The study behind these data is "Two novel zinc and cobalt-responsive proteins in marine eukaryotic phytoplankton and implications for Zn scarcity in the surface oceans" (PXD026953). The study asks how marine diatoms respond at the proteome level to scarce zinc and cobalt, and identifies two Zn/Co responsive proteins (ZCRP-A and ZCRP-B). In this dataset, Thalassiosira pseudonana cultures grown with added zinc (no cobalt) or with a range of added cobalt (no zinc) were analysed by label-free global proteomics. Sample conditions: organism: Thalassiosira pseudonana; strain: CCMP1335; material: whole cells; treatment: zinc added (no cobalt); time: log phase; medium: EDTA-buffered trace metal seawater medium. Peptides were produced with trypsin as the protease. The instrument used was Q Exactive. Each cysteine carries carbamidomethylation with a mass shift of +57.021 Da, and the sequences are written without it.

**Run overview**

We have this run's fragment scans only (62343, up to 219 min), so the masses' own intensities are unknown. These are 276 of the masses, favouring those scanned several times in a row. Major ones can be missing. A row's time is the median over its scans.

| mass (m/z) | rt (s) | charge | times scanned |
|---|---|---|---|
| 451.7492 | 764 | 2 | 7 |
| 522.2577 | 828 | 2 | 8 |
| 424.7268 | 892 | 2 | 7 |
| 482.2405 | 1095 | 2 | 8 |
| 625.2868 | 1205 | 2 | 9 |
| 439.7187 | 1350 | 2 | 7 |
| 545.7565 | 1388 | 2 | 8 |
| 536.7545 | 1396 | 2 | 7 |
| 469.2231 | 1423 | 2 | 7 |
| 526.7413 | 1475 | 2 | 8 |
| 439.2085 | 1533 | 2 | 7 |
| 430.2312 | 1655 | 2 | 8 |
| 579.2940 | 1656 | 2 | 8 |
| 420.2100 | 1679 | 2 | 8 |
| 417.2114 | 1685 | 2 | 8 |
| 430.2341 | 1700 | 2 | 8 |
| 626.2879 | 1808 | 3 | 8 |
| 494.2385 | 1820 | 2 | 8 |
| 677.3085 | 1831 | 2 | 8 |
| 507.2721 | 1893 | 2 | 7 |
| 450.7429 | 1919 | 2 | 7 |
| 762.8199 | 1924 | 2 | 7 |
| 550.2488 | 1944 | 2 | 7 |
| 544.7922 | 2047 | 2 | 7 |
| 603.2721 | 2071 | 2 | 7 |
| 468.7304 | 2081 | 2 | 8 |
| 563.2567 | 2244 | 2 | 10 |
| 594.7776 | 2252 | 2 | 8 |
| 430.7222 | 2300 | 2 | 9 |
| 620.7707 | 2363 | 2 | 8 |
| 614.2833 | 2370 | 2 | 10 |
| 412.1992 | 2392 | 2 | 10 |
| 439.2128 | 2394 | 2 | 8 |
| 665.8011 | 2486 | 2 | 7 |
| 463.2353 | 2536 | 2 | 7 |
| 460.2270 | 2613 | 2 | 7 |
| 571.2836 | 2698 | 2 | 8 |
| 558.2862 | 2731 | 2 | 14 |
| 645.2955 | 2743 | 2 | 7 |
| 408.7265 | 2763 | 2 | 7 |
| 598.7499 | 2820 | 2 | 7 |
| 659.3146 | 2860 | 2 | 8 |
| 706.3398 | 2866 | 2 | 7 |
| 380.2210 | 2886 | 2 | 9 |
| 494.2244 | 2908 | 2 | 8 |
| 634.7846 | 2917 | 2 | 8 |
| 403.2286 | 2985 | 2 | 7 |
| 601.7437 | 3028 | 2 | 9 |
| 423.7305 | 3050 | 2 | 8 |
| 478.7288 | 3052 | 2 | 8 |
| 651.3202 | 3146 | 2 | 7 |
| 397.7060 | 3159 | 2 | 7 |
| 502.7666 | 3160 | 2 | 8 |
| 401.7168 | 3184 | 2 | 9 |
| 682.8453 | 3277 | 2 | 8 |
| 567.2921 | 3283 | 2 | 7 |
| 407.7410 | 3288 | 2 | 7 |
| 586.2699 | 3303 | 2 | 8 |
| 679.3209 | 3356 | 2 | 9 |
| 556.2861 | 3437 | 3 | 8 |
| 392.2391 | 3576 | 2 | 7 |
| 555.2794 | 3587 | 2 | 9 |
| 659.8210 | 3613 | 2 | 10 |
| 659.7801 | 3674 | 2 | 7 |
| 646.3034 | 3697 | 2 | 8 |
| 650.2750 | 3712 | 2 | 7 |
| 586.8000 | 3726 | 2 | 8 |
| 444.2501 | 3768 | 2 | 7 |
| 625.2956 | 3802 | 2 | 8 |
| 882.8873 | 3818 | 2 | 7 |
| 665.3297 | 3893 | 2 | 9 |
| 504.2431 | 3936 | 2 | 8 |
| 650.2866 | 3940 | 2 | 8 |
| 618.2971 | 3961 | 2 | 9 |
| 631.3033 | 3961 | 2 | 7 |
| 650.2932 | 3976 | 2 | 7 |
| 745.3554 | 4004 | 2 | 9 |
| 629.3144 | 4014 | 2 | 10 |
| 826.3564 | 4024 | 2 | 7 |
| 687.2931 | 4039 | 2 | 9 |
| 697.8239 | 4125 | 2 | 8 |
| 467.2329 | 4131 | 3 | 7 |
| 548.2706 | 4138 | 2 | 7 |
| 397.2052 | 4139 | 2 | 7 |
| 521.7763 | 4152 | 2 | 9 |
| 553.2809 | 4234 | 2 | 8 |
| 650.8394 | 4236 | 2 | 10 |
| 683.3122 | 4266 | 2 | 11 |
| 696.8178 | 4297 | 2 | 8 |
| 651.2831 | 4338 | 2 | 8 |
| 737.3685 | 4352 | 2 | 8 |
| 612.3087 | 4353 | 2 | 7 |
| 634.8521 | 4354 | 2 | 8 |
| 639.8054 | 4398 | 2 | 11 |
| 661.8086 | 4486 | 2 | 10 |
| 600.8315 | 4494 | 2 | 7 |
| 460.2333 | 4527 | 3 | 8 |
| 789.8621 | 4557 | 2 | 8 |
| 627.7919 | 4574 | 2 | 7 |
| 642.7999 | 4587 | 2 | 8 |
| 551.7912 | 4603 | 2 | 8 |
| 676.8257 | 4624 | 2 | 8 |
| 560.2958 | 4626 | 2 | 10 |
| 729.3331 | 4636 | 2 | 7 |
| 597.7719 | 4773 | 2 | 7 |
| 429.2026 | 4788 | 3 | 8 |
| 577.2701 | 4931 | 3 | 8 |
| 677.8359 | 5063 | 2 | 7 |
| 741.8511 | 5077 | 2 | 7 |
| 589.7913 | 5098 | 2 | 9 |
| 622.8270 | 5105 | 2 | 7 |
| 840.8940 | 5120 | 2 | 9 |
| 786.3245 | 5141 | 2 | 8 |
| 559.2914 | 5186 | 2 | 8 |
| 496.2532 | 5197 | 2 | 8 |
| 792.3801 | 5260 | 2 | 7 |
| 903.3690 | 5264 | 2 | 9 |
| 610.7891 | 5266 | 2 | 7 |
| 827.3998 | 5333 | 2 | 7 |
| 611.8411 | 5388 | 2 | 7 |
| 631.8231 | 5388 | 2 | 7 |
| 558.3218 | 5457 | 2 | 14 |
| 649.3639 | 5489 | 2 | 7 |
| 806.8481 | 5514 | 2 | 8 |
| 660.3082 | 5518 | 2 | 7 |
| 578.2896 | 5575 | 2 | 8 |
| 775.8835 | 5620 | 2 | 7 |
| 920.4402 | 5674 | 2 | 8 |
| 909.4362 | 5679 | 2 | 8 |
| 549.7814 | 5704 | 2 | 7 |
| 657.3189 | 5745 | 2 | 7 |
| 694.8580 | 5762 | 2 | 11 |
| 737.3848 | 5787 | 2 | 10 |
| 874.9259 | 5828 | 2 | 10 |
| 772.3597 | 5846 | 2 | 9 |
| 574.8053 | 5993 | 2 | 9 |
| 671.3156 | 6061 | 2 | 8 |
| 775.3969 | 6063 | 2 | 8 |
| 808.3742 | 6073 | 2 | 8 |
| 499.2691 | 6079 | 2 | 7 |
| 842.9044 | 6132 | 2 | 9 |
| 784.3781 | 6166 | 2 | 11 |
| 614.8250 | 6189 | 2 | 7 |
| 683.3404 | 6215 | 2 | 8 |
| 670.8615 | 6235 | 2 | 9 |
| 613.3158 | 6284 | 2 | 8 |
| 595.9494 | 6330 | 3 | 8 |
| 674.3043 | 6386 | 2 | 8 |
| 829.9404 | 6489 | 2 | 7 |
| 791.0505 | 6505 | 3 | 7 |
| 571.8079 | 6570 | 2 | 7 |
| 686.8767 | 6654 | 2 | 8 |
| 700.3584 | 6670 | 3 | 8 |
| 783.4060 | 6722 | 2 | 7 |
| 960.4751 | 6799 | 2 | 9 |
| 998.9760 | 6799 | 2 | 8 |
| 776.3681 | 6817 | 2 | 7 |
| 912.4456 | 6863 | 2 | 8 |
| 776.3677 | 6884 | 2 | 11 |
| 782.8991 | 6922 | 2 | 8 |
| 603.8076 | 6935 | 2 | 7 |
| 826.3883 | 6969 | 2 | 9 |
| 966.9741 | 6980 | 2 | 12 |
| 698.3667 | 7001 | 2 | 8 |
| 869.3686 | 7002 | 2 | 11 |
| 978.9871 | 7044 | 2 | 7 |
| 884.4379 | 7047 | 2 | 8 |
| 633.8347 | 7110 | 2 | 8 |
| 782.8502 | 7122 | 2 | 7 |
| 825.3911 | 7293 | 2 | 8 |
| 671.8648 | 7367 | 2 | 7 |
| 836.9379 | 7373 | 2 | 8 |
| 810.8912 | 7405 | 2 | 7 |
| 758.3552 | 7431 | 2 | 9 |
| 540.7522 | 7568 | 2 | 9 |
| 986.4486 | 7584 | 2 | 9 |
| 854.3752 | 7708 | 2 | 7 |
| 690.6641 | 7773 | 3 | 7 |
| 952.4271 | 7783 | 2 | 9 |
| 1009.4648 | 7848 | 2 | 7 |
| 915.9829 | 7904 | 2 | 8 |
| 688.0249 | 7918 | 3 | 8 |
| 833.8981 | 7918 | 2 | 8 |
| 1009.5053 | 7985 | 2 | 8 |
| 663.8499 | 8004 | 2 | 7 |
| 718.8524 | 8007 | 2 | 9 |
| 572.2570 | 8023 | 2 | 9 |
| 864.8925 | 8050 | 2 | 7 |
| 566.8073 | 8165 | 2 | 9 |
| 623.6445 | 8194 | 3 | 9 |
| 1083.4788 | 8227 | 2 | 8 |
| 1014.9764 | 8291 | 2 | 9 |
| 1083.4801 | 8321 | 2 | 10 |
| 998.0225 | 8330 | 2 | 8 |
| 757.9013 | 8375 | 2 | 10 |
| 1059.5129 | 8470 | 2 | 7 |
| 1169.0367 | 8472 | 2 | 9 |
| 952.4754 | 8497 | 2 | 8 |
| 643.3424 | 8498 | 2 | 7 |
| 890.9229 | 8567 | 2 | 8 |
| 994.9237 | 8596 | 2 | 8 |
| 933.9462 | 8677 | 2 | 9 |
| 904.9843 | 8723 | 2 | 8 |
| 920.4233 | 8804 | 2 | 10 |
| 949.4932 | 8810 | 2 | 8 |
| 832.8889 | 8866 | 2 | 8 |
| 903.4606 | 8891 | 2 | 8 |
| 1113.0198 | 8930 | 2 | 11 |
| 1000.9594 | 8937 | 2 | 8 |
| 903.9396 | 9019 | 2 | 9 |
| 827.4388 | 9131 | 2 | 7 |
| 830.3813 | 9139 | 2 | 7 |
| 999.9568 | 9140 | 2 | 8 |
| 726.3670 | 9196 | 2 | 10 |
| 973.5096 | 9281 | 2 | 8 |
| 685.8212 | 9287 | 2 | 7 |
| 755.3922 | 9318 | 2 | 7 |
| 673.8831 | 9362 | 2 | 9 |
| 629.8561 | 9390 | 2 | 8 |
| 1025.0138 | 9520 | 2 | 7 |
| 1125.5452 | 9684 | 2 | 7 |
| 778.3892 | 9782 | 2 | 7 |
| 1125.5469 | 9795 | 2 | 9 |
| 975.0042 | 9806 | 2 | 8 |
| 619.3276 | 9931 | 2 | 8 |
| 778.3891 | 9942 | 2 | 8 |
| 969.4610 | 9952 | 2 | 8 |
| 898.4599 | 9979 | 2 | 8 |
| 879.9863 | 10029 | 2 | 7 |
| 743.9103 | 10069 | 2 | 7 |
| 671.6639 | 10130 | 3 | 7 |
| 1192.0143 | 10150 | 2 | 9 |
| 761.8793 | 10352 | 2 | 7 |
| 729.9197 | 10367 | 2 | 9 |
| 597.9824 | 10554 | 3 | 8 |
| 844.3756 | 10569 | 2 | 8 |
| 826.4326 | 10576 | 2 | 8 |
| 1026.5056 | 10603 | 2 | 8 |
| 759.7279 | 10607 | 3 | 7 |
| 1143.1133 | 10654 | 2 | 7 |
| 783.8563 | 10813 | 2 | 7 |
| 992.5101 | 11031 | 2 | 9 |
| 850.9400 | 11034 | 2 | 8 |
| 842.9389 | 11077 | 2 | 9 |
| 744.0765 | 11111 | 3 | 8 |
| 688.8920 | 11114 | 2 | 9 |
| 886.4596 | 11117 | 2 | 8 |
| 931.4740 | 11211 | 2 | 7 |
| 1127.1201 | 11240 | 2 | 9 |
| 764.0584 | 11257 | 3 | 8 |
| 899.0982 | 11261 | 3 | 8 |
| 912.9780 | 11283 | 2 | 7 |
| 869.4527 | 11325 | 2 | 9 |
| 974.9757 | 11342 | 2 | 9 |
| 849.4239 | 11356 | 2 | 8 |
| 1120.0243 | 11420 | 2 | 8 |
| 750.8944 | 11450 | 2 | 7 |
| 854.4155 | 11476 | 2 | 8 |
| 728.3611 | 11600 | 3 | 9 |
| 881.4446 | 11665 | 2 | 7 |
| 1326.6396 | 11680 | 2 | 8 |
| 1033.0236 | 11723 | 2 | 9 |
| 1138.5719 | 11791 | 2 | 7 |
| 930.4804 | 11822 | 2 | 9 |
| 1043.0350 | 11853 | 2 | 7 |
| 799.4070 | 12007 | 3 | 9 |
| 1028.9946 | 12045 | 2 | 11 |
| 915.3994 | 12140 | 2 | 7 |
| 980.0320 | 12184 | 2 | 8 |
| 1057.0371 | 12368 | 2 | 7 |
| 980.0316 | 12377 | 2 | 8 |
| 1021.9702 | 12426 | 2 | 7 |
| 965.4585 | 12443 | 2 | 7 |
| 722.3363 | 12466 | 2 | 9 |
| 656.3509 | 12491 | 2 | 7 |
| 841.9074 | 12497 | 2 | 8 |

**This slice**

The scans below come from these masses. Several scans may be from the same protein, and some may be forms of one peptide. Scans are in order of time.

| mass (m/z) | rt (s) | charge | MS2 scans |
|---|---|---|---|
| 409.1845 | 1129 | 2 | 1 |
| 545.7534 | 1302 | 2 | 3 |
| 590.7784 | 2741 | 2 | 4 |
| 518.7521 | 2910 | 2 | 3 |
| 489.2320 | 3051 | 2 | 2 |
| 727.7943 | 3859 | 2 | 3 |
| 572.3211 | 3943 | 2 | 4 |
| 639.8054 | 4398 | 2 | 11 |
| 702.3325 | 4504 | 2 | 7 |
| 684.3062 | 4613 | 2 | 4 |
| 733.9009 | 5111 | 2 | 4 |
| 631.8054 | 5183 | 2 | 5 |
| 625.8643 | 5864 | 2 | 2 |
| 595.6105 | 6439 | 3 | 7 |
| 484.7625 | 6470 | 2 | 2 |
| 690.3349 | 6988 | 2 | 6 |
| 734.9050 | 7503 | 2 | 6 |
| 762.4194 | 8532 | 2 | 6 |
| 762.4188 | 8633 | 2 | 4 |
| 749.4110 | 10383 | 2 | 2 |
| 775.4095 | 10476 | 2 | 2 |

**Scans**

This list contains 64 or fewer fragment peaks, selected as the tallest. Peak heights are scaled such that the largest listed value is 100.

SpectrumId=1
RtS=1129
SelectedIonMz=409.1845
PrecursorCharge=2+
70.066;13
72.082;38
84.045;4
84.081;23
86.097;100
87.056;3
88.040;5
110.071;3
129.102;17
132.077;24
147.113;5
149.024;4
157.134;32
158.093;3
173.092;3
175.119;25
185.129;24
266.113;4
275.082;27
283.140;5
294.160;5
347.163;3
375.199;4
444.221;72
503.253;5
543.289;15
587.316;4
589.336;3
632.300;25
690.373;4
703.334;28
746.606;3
Peak annotations: y1+ +R 175.119; y3+ +GD 347.163; y4+ +P 444.221; y5+ +V 543.289; b2+ +NC 275.082; y1-NH3+ 158.093; a1+ 87.056; immonium P 70.066; immonium V 72.082; immonium D 88.040
Potential peptides:
1. NCVPGDR 99%
From: Serine hydroxymethyltransferase (THAPSDRAFT_26031, B8CCS6, Thalassiosira pseudonana)

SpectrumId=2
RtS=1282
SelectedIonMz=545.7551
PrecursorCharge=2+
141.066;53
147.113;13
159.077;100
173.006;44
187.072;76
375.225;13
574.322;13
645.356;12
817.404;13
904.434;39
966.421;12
Peak annotations: y1+ +K 147.113; y3+ +VE 375.225; y5+ +AQ 574.322; y6+ +A 645.356; y8+ +GD 817.404; y9+ +S 904.434; b2+ +GE 187.072; a2+ 159.077
Potential peptides:
1. GESGDAAQVEK 99%
From: Uncharacterized protein (THAPSDRAFT_24220, B8C9P5, Thalassiosira pseudonana)

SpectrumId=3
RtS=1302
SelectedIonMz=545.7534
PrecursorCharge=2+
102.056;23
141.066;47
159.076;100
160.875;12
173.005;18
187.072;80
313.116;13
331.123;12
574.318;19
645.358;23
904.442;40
The same precursor as scan 2 and at about the same time. The peaks in common include that scan's b2+, y5+, y6+ and y9+.
Peak annotations: y5+ 574.318; y6+ +A 645.358; y9+ +SGD 904.442; b2+ +GE 187.072; b4+ +SG 331.123; b4-H2O+ 313.116; a2+ 159.076; immonium E 102.056
Potential peptides:
1. GESGDAAQVEK 90%
From: Uncharacterized protein (THAPSDRAFT_24220, B8C9P5, Thalassiosira pseudonana)

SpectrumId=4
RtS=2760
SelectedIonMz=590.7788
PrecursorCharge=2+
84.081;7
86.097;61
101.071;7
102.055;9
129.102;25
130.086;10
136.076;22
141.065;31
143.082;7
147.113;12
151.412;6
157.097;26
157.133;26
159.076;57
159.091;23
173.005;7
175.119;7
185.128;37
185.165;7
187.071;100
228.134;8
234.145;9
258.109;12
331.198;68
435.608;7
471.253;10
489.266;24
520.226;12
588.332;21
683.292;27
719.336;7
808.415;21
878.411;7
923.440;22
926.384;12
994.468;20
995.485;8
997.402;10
Peak annotations: y1+ +K 147.113; y2+ +S 234.145; y3+ +P 331.198; y5+ +GT 489.266; y6+ +V 588.332; y8+ +GY 808.415; y9+ +D 923.440; y10+ +A 994.468; b2+ +GE 187.071; b3+ +A 258.109; y1-H2O+ 129.102; y1-NH3+ 130.086; y5-H2O+ 471.253; a2+ 159.076; int(VG) 157.097; immonium K-NH3 84.081; immonium E 102.055; immonium Y 136.076
Potential peptides:
1. GEADGYVGTPSK 99%
From: peptidylprolyl isomerase (THAPSDRAFT_36431, B8C931, Thalassiosira pseudonana)

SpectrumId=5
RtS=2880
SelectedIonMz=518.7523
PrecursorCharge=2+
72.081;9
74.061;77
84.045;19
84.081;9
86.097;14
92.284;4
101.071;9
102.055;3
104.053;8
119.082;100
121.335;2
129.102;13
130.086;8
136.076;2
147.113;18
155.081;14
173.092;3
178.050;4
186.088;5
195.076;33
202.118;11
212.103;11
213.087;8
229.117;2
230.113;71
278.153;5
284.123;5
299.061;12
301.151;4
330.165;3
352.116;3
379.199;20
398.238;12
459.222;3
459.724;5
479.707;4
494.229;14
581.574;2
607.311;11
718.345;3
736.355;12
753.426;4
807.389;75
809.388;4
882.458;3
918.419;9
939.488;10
Peak annotations: y1+ +K 147.113; y2+ +M 278.153; y3+ +T 379.199; y4+ +D 494.229; y5+ +I 607.311; y6+ +E 736.355; y7+ +A 807.389; b2+ +TQ 230.113; b3+ +A 301.151; y1-H2O+ 129.102; y1-NH3+ 130.086; y6-H2O+ 718.345; y8-NH3+ 918.419; y8-H2O++ 459.222; b2-H2O+ 212.103; b2-NH3+ 213.087; b3-NH3+ 284.123; a1+ 74.061; a2+ 202.118; int(ID) 229.117; int(IDT) 330.165; immonium E-H2O 84.045; immonium K-NH3 84.081; immonium L/I 86.097; immonium Q 101.071; immonium E 102.055; immonium M 104.053
Potential peptides:
1. TQAEIDTMK 99%
From: Fucoxanthin chlorophyll a/c light-harvesting protein, lhcr type (Lhcr14, B8C0K4, Thalassiosira pseudonana)

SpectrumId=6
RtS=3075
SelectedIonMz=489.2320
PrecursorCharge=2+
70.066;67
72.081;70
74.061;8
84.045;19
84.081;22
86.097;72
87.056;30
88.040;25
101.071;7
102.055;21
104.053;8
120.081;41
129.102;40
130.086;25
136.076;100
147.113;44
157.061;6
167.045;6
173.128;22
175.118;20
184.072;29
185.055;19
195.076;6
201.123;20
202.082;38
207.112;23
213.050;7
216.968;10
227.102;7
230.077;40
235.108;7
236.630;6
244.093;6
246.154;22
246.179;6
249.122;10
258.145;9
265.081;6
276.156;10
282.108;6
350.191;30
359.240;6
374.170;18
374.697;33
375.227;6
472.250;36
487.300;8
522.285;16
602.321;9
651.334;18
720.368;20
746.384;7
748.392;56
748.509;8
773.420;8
Peak annotations: y1+ +K 147.113; y2+ +E 276.156; y3+ +V 375.227; y4+ +F 522.285; y5+ +E 651.334; y6+ +P 748.392; y6++ 374.697; b2+ +ND 230.077; y1-H2O+ 129.102; y1-NH3+ 130.086; y2-H2O+ 258.145; b2-NH3+ 213.050; a1+ 87.056; a2+ 202.082; int(PE) 227.102; int(PEF) 374.170; immonium P 70.066; immonium V 72.081; immonium E-H2O 84.045; immonium K-NH3 84.081; immonium D 88.040; immonium E 102.055; immonium F 120.081
Potential peptides:
1. NDPEFVEK 99%
From: Phosphoglycerate kinase (PGK3, B8LCH6, Thalassiosira pseudonana)

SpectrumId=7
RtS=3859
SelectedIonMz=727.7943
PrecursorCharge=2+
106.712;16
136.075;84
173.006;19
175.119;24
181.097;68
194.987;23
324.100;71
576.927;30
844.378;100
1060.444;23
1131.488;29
Peak annotations: y1+ +R 175.119; y7+ 844.378; y9+ +TD 1060.444; y10+ +A 1131.488; b2+ +YC 324.100; immonium Y 136.075
Potential peptides:
1. YCATDPDNDLDR 90%
From: Uncharacterized protein (THAPSDRAFT_25062, B8CDN1, Thalassiosira pseudonana)

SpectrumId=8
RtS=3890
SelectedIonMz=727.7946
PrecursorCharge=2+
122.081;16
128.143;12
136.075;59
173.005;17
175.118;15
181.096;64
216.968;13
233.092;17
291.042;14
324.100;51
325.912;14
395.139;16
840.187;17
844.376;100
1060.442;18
Same precursor as scan 7. Shared peaks include scan 7's b2+, y1+, y7+ and y9+.
Peak annotations: y1+ +R 175.118; y7+ 844.376; y9+ +TD 1060.442; b2+ +YC 324.100; b3+ +A 395.139; immonium Y 136.075
Potential peptides:
1. YCATDPDNDLDR 90%
From: Uncharacterized protein (THAPSDRAFT_25062, B8CDN1, Thalassiosira pseudonana)

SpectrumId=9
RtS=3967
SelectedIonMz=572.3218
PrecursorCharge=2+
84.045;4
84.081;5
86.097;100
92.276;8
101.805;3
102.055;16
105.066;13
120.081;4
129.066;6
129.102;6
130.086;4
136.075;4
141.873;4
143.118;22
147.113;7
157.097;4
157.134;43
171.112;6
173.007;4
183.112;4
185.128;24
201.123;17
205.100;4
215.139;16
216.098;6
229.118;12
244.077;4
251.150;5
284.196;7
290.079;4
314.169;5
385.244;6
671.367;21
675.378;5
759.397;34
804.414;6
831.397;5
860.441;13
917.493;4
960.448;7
Peak annotations: y1+ +K 147.113; y7+ 759.397; y8+ +T 860.441; b2+ +LG 171.112; b3+ +I 284.196; b4+ +T 385.244; y1-H2O+ 129.102; y1-NH3+ 130.086; y2-NH3+ 201.123; a2+ 143.118; int(IT) 215.139; immonium K-NH3 84.081; immonium L/I 86.097
Potential peptides:
1. LGITSPNDKAK 60%
2. none of these 40%
From: leucine--tRNA ligase (ITS3, B8BYD7, Thalassiosira pseudonana), if the peptide is right

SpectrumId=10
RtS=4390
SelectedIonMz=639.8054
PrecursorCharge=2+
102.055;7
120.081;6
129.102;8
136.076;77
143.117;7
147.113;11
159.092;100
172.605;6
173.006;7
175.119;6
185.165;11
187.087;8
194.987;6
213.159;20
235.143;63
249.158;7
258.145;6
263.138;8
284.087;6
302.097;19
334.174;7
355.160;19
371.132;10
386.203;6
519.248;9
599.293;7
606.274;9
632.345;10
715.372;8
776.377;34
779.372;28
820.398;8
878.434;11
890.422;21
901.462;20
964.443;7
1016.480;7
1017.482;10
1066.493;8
Peak annotations: y1+ +R 175.119; y4+ +ENT 519.248; y5+ +L 632.345; y6+ +M[+15.9949] 779.372; y7+ +V 878.434; b3+ +EGD 302.097; y6-CH4SO+ 715.372; b3-H2O+ 284.087; a1+ 102.055
Potential peptides:
1. EGDVVM[+15.9949]LENTR 99%
From: Phosphoglycerate kinase (PGK3, B8LCH6, Thalassiosira pseudonana)

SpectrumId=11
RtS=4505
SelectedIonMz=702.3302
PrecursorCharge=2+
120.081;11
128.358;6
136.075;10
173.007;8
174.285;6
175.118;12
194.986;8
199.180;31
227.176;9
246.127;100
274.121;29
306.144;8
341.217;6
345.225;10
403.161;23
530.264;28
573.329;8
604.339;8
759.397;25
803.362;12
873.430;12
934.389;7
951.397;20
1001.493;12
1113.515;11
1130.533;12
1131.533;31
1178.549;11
Peak annotations: y1+ +R 175.118; y3+ +GL 345.225; y5+ +VE 573.329; y7+ +GE 759.397; y8+ +N 873.430; y9+ +Q 1001.493; y10+ +E 1130.533; b2+ +CL 274.121; b3+ +E 403.161; y10-NH3+ 1113.515; a2+ 246.127
Potential peptides:
1. CLEQNGEVEGLR 99%
From: Serine hydroxymethyltransferase (THAPSDRAFT_26031, B8CCS6, Thalassiosira pseudonana)

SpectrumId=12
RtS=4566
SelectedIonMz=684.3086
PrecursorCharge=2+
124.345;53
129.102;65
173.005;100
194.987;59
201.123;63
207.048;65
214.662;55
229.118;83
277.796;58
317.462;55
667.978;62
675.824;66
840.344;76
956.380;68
Peak annotations: y8+ 840.344; b2+ +ID 229.118; a2+ 201.123
Potential peptides:
1. IDLADGDGSGYER 60%
2. none of these 40%
From: At-like rab-type small G protein (THAPSDRAFT_32223, B8BVR9, Thalassiosira pseudonana), if the peptide is right

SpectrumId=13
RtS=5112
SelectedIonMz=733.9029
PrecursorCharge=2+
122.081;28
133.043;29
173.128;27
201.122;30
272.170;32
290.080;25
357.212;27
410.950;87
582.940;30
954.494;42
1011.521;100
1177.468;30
Peak annotations: y2+ +PR 272.170; y9+ 1011.521; b2+ +VT 201.122; b4+ +VG 357.212; b10+ 954.494; a2+ 173.128
Potential peptides:
1. VTVGVGPNETIQPR 90%
From: formate--tetrahydrofolate ligase (THAPSDRAFT_33000, B8BY90, Thalassiosira pseudonana)

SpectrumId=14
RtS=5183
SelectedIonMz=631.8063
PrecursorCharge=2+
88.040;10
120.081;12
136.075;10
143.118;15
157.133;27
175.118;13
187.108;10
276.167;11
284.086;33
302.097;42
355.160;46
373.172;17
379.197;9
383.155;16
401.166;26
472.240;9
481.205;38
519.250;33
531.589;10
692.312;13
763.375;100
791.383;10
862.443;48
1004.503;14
Against scan 10, this peptide measures about 16.00 Da lighter. Shared peaks include that scan's b3+, y1+ and y4+. Moved by the same mass: that scan's y6+ to 763.375, y7+ to 862.443.
Peak annotations: y1+ +R 175.118; y2+ +T 276.167; y4+ +EN 519.250; y6+ +ML 763.375; y7+ +V 862.443; b3+ +EGD 302.097; b4+ +V 401.166; b3-H2O+ 284.086; b4-H2O+ 383.155; a4+ 373.172; immonium D 88.040
Potential peptides:
1. EGDVVMLENTR 99%
From: Phosphoglycerate kinase (PGK3, B8LCH6, Thalassiosira pseudonana)

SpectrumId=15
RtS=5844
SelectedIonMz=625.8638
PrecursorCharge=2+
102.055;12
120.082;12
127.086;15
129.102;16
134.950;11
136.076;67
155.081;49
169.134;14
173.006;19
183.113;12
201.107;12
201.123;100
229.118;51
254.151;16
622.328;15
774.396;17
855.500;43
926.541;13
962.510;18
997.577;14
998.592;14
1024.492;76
Peak annotations: y8+ 855.500; y9+ +A 926.541; y10+ +A 997.577; b2+ +GP 155.081; b3+ +V 254.151; a2+ 127.086
Potential peptides:
1. GPVAATIQAGPLR 90%
From: Probable papain cysteine protease (THAPSDRAFT_268564, B8BWD8, Thalassiosira pseudonana)

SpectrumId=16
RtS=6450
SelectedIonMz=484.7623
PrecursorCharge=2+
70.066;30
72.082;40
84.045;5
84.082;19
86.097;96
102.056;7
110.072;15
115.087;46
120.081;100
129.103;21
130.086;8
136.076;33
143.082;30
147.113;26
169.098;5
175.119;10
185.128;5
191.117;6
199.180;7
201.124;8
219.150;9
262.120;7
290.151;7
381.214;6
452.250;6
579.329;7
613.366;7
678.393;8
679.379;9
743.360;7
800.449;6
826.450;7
Peak annotations: y1+ +K 147.113; y3+ +AY 381.214; y4+ +A 452.250; y6+ +NL 679.379; y7+ +F 826.450; b2+ +AA 143.082; b3+ +F 290.151; y1-H2O+ 129.103; y1-NH3+ 130.086; a2+ 115.087; int(LA) 185.128; int(FN) 262.120; immonium K-NH3 84.082; immonium L/I 86.097; immonium F 120.081; immonium Y 136.076
Potential peptides:
1. AAFNLAAYK 80%
2. none of these 20%
From: Large ribosomal subunit protein uL16c (rpl16, A0T0Y0, Thalassiosira pseudonana), if the peptide is right

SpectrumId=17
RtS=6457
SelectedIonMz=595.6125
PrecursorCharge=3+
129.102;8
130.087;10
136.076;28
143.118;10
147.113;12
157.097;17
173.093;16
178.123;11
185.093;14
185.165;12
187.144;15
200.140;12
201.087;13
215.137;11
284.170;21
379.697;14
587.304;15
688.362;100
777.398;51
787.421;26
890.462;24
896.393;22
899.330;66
Peak annotations: y1+ +K 147.113; y2+ +H 284.170; y5+ +TTT 587.304; y6+ +T 688.362; y7+ +V 787.421; b2+ +SP 185.093; b7+ 899.330; y1-H2O+ 129.102; y1-NH3+ 130.087; a2+ 157.097; immonium Y 136.076
Potential peptides:
1. SPFEYCDVVTTTTHK 99%
From: Serine hydroxymethyltransferase (THAPSDRAFT_26031, B8CCS6, Thalassiosira pseudonana)

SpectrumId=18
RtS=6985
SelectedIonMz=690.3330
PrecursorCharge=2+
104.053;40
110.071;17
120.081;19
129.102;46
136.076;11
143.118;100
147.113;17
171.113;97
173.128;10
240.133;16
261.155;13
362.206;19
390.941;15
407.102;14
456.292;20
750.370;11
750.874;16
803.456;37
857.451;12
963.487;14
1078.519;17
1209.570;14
Peak annotations: y1+ +K 147.113; y2+ +N 261.155; y3+ +T 362.206; y8+ 803.456; y9+ +C 963.487; y10+ +D 1078.519; y11+ +M 1209.570; b2+ +AV 171.113; y1-H2O+ 129.102; a2+ 143.118; int(MDC) 407.102; immonium M 104.053
Potential peptides:
1. AVMDCLGSALTNK 99%
From: Serine hydroxymethyltransferase (THAPSDRAFT_26031, B8CCS6, Thalassiosira pseudonana)

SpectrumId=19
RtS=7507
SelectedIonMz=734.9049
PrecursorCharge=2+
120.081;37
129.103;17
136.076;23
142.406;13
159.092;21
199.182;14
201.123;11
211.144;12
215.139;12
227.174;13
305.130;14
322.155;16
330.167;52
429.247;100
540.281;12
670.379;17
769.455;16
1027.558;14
Peak annotations: y4+ 429.247; y6+ +LQ 670.379; y7+ +V 769.455; b2+ +IT 215.139; b3+ +D 330.167; y1-H2O+ 129.103; y5-NH3+ 540.281
Potential peptides:
1. ITDLEQVLQPGQK 90%
From: RS1, ribosomal protein 1 (RS1, B8C8K9, Thalassiosira pseudonana)

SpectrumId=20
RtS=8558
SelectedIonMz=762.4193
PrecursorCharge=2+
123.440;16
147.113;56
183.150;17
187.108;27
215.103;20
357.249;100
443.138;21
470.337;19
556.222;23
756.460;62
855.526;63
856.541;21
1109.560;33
Peak annotations: y1+ +K 147.113; y3+ +PL 357.249; y4+ +L 470.337; y7+ +GQT 756.460; y8+ +V 855.526; b5+ 556.222; a2+ 183.150; int(PDDD) 443.138
Potential peptides:
1. LPDDDLVGQTLPLK 90%
From: RS1, ribosomal protein 1 (RS1, B8C8K9, Thalassiosira pseudonana)

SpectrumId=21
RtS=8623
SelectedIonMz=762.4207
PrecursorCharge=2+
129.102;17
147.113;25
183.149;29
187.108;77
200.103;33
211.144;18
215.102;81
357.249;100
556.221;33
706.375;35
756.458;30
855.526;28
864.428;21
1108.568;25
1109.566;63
Same precursor as scan 20. Recurring here: that scan's b5+, y1+, y3+, y7+ and y8+.
Peak annotations: y1+ +K 147.113; y3+ +PL 357.249; y7+ 756.458; y8+ +V 855.526; b2+ +LP 211.144; b5+ +DDD 556.221; y1-H2O+ 129.102; a2+ 183.149
Potential peptides:
1. LPDDDLVGQTLPLK 90%
From: RS1, ribosomal protein 1 (RS1, B8C8K9, Thalassiosira pseudonana)

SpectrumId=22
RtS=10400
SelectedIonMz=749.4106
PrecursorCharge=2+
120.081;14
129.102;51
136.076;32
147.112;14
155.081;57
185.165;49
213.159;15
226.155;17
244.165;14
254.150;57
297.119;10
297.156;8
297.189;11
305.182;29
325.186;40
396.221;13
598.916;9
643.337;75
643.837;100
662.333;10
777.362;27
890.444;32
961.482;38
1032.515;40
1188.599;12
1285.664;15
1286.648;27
Peak annotations: y1+ +K 147.112; y3+ +GT 305.182; y6+ +EID 662.333; y7+ +D 777.362; y8+ +L 890.444; y9+ +A 961.482; y10+ +A 1032.515; y12+ +GV 1188.599; y13+ +P 1285.664; y13++ 643.337; b2+ +VL 213.159; y1-H2O+ 129.102; a2+ 185.165; int(PG) 155.081; int(PGV) 254.150; int(PGVA) 325.186; int(PGVAA) 396.221; y13++ iso1 643.837
Potential peptides:
1. VLPGVAALDEIDGTK 99%
From: Phosphoglycerate kinase (PGK3, B8LCH6, Thalassiosira pseudonana)

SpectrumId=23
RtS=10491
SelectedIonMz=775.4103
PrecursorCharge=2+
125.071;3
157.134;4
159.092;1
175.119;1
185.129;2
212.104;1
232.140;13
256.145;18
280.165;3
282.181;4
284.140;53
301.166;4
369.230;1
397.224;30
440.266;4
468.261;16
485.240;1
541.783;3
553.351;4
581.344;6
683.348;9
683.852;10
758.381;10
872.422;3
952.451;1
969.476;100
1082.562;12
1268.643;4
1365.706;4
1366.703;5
Peak annotations: y1+ +R 175.119; y2+ +G 232.140; y7+ 758.381; y8+ +N 872.422; y9+ +P 969.476; y9++ 485.240; y10+ +L 1082.562; y10++ 541.783; y11+ +W 1268.643; y12+ +P 1365.706; y12++ 683.348; b2+ +AL 185.129; b3+ +P 282.181; b4+ +W 468.261; b5+ +L 581.344; y9-NH3+ 952.451; a2+ 157.134; a4+ 440.266; a5+ 553.351; int(PN) 212.104; int(PW-CO) 256.145; int(PW) 284.140; int(LPW) 397.224; immonium W 159.092; y12++ iso1 683.852; y12+ iso1 1366.703
Potential peptides:
1. ALPWLPNPSNLDGR 99%
From: Fucoxanthin chlorophyll a/c light-harvesting protein, lhcr type (Lhcr14, B8C0K4, Thalassiosira pseudonana)

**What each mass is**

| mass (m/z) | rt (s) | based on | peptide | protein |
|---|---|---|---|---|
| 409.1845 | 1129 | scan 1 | NCVPGDR | Serine hydroxymethyltransferase (B8CCS6) |
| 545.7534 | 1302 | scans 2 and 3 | GESGDAAQVEK | Uncharacterized protein (B8C9P5) |
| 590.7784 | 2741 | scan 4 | GEADGYVGTPSK | peptidylprolyl isomerase (B8C931) |
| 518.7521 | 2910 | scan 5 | TQAEIDTMK | Lhcr14 |
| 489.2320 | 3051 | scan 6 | NDPEFVEK | PGK3 |
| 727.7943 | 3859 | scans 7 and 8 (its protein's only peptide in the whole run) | YCATDPDNDLDR | Uncharacterized protein (B8CDN1) (rests on one peptide) |
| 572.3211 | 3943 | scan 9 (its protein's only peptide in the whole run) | LGITSPNDKAK (uncertain) | ITS3, if the peptide is right (rests on one peptide) |
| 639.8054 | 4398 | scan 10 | EGDVVM[+15.9949]LENTR | PGK3 |
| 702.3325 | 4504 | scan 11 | CLEQNGEVEGLR | Serine hydroxymethyltransferase (B8CCS6) |
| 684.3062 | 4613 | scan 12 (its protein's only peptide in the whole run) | IDLADGDGSGYER (uncertain) | At-like rab-type small G protein (B8BVR9), if the peptide is right (rests on one peptide) |
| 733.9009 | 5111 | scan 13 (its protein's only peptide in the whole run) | VTVGVGPNETIQPR | formate--tetrahydrofolate ligase (B8BY90) (rests on one peptide) |
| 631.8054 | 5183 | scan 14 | EGDVVMLENTR | PGK3 |
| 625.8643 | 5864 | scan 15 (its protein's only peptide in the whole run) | GPVAATIQAGPLR | Probable papain cysteine protease (B8BWD8) (rests on one peptide) |
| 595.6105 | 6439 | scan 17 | SPFEYCDVVTTTTHK | Serine hydroxymethyltransferase (B8CCS6) |
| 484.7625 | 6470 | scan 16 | AAFNLAAYK (uncertain) | rpl16, if the peptide is right |
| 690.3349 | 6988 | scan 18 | AVMDCLGSALTNK | Serine hydroxymethyltransferase (B8CCS6) |
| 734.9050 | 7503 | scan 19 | ITDLEQVLQPGQK | RS1 |
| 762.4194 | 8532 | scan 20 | LPDDDLVGQTLPLK | RS1 |
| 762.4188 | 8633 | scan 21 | LPDDDLVGQTLPLK | RS1 |
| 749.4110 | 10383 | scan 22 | VLPGVAALDEIDGTK | PGK3 |
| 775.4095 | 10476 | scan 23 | ALPWLPNPSNLDGR | Lhcr14 |

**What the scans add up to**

- Scans 1, 11, 17 and 18: 4 peptides of Serine hydroxymethyltransferase (THAPSDRAFT_26031, B8CCS6, Thalassiosira pseudonana). These scans cover residues 58-70, 247-261, 379-385 and 441-452 of its 476 residues.
- Scans 5 and 23: 2 peptides of Fucoxanthin chlorophyll a/c light-harvesting protein, lhcr type (Lhcr14, B8C0K4, Thalassiosira pseudonana). These scans cover residues 37-50 and 164-172 of its 203 residues.
- Scans 6, 10, 14 and 22: 3 peptides of Phosphoglycerate kinase (PGK3, B8LCH6, Thalassiosira pseudonana). These scans cover residues 112-122, 130-137 and 392-406 of its 406 residues.
- Scans 19, 20 and 21: 2 peptides of RS1, ribosomal protein 1 (RS1, B8C8K9, Thalassiosira pseudonana). These scans cover residues 146-159 and 225-237 of its 287 residues.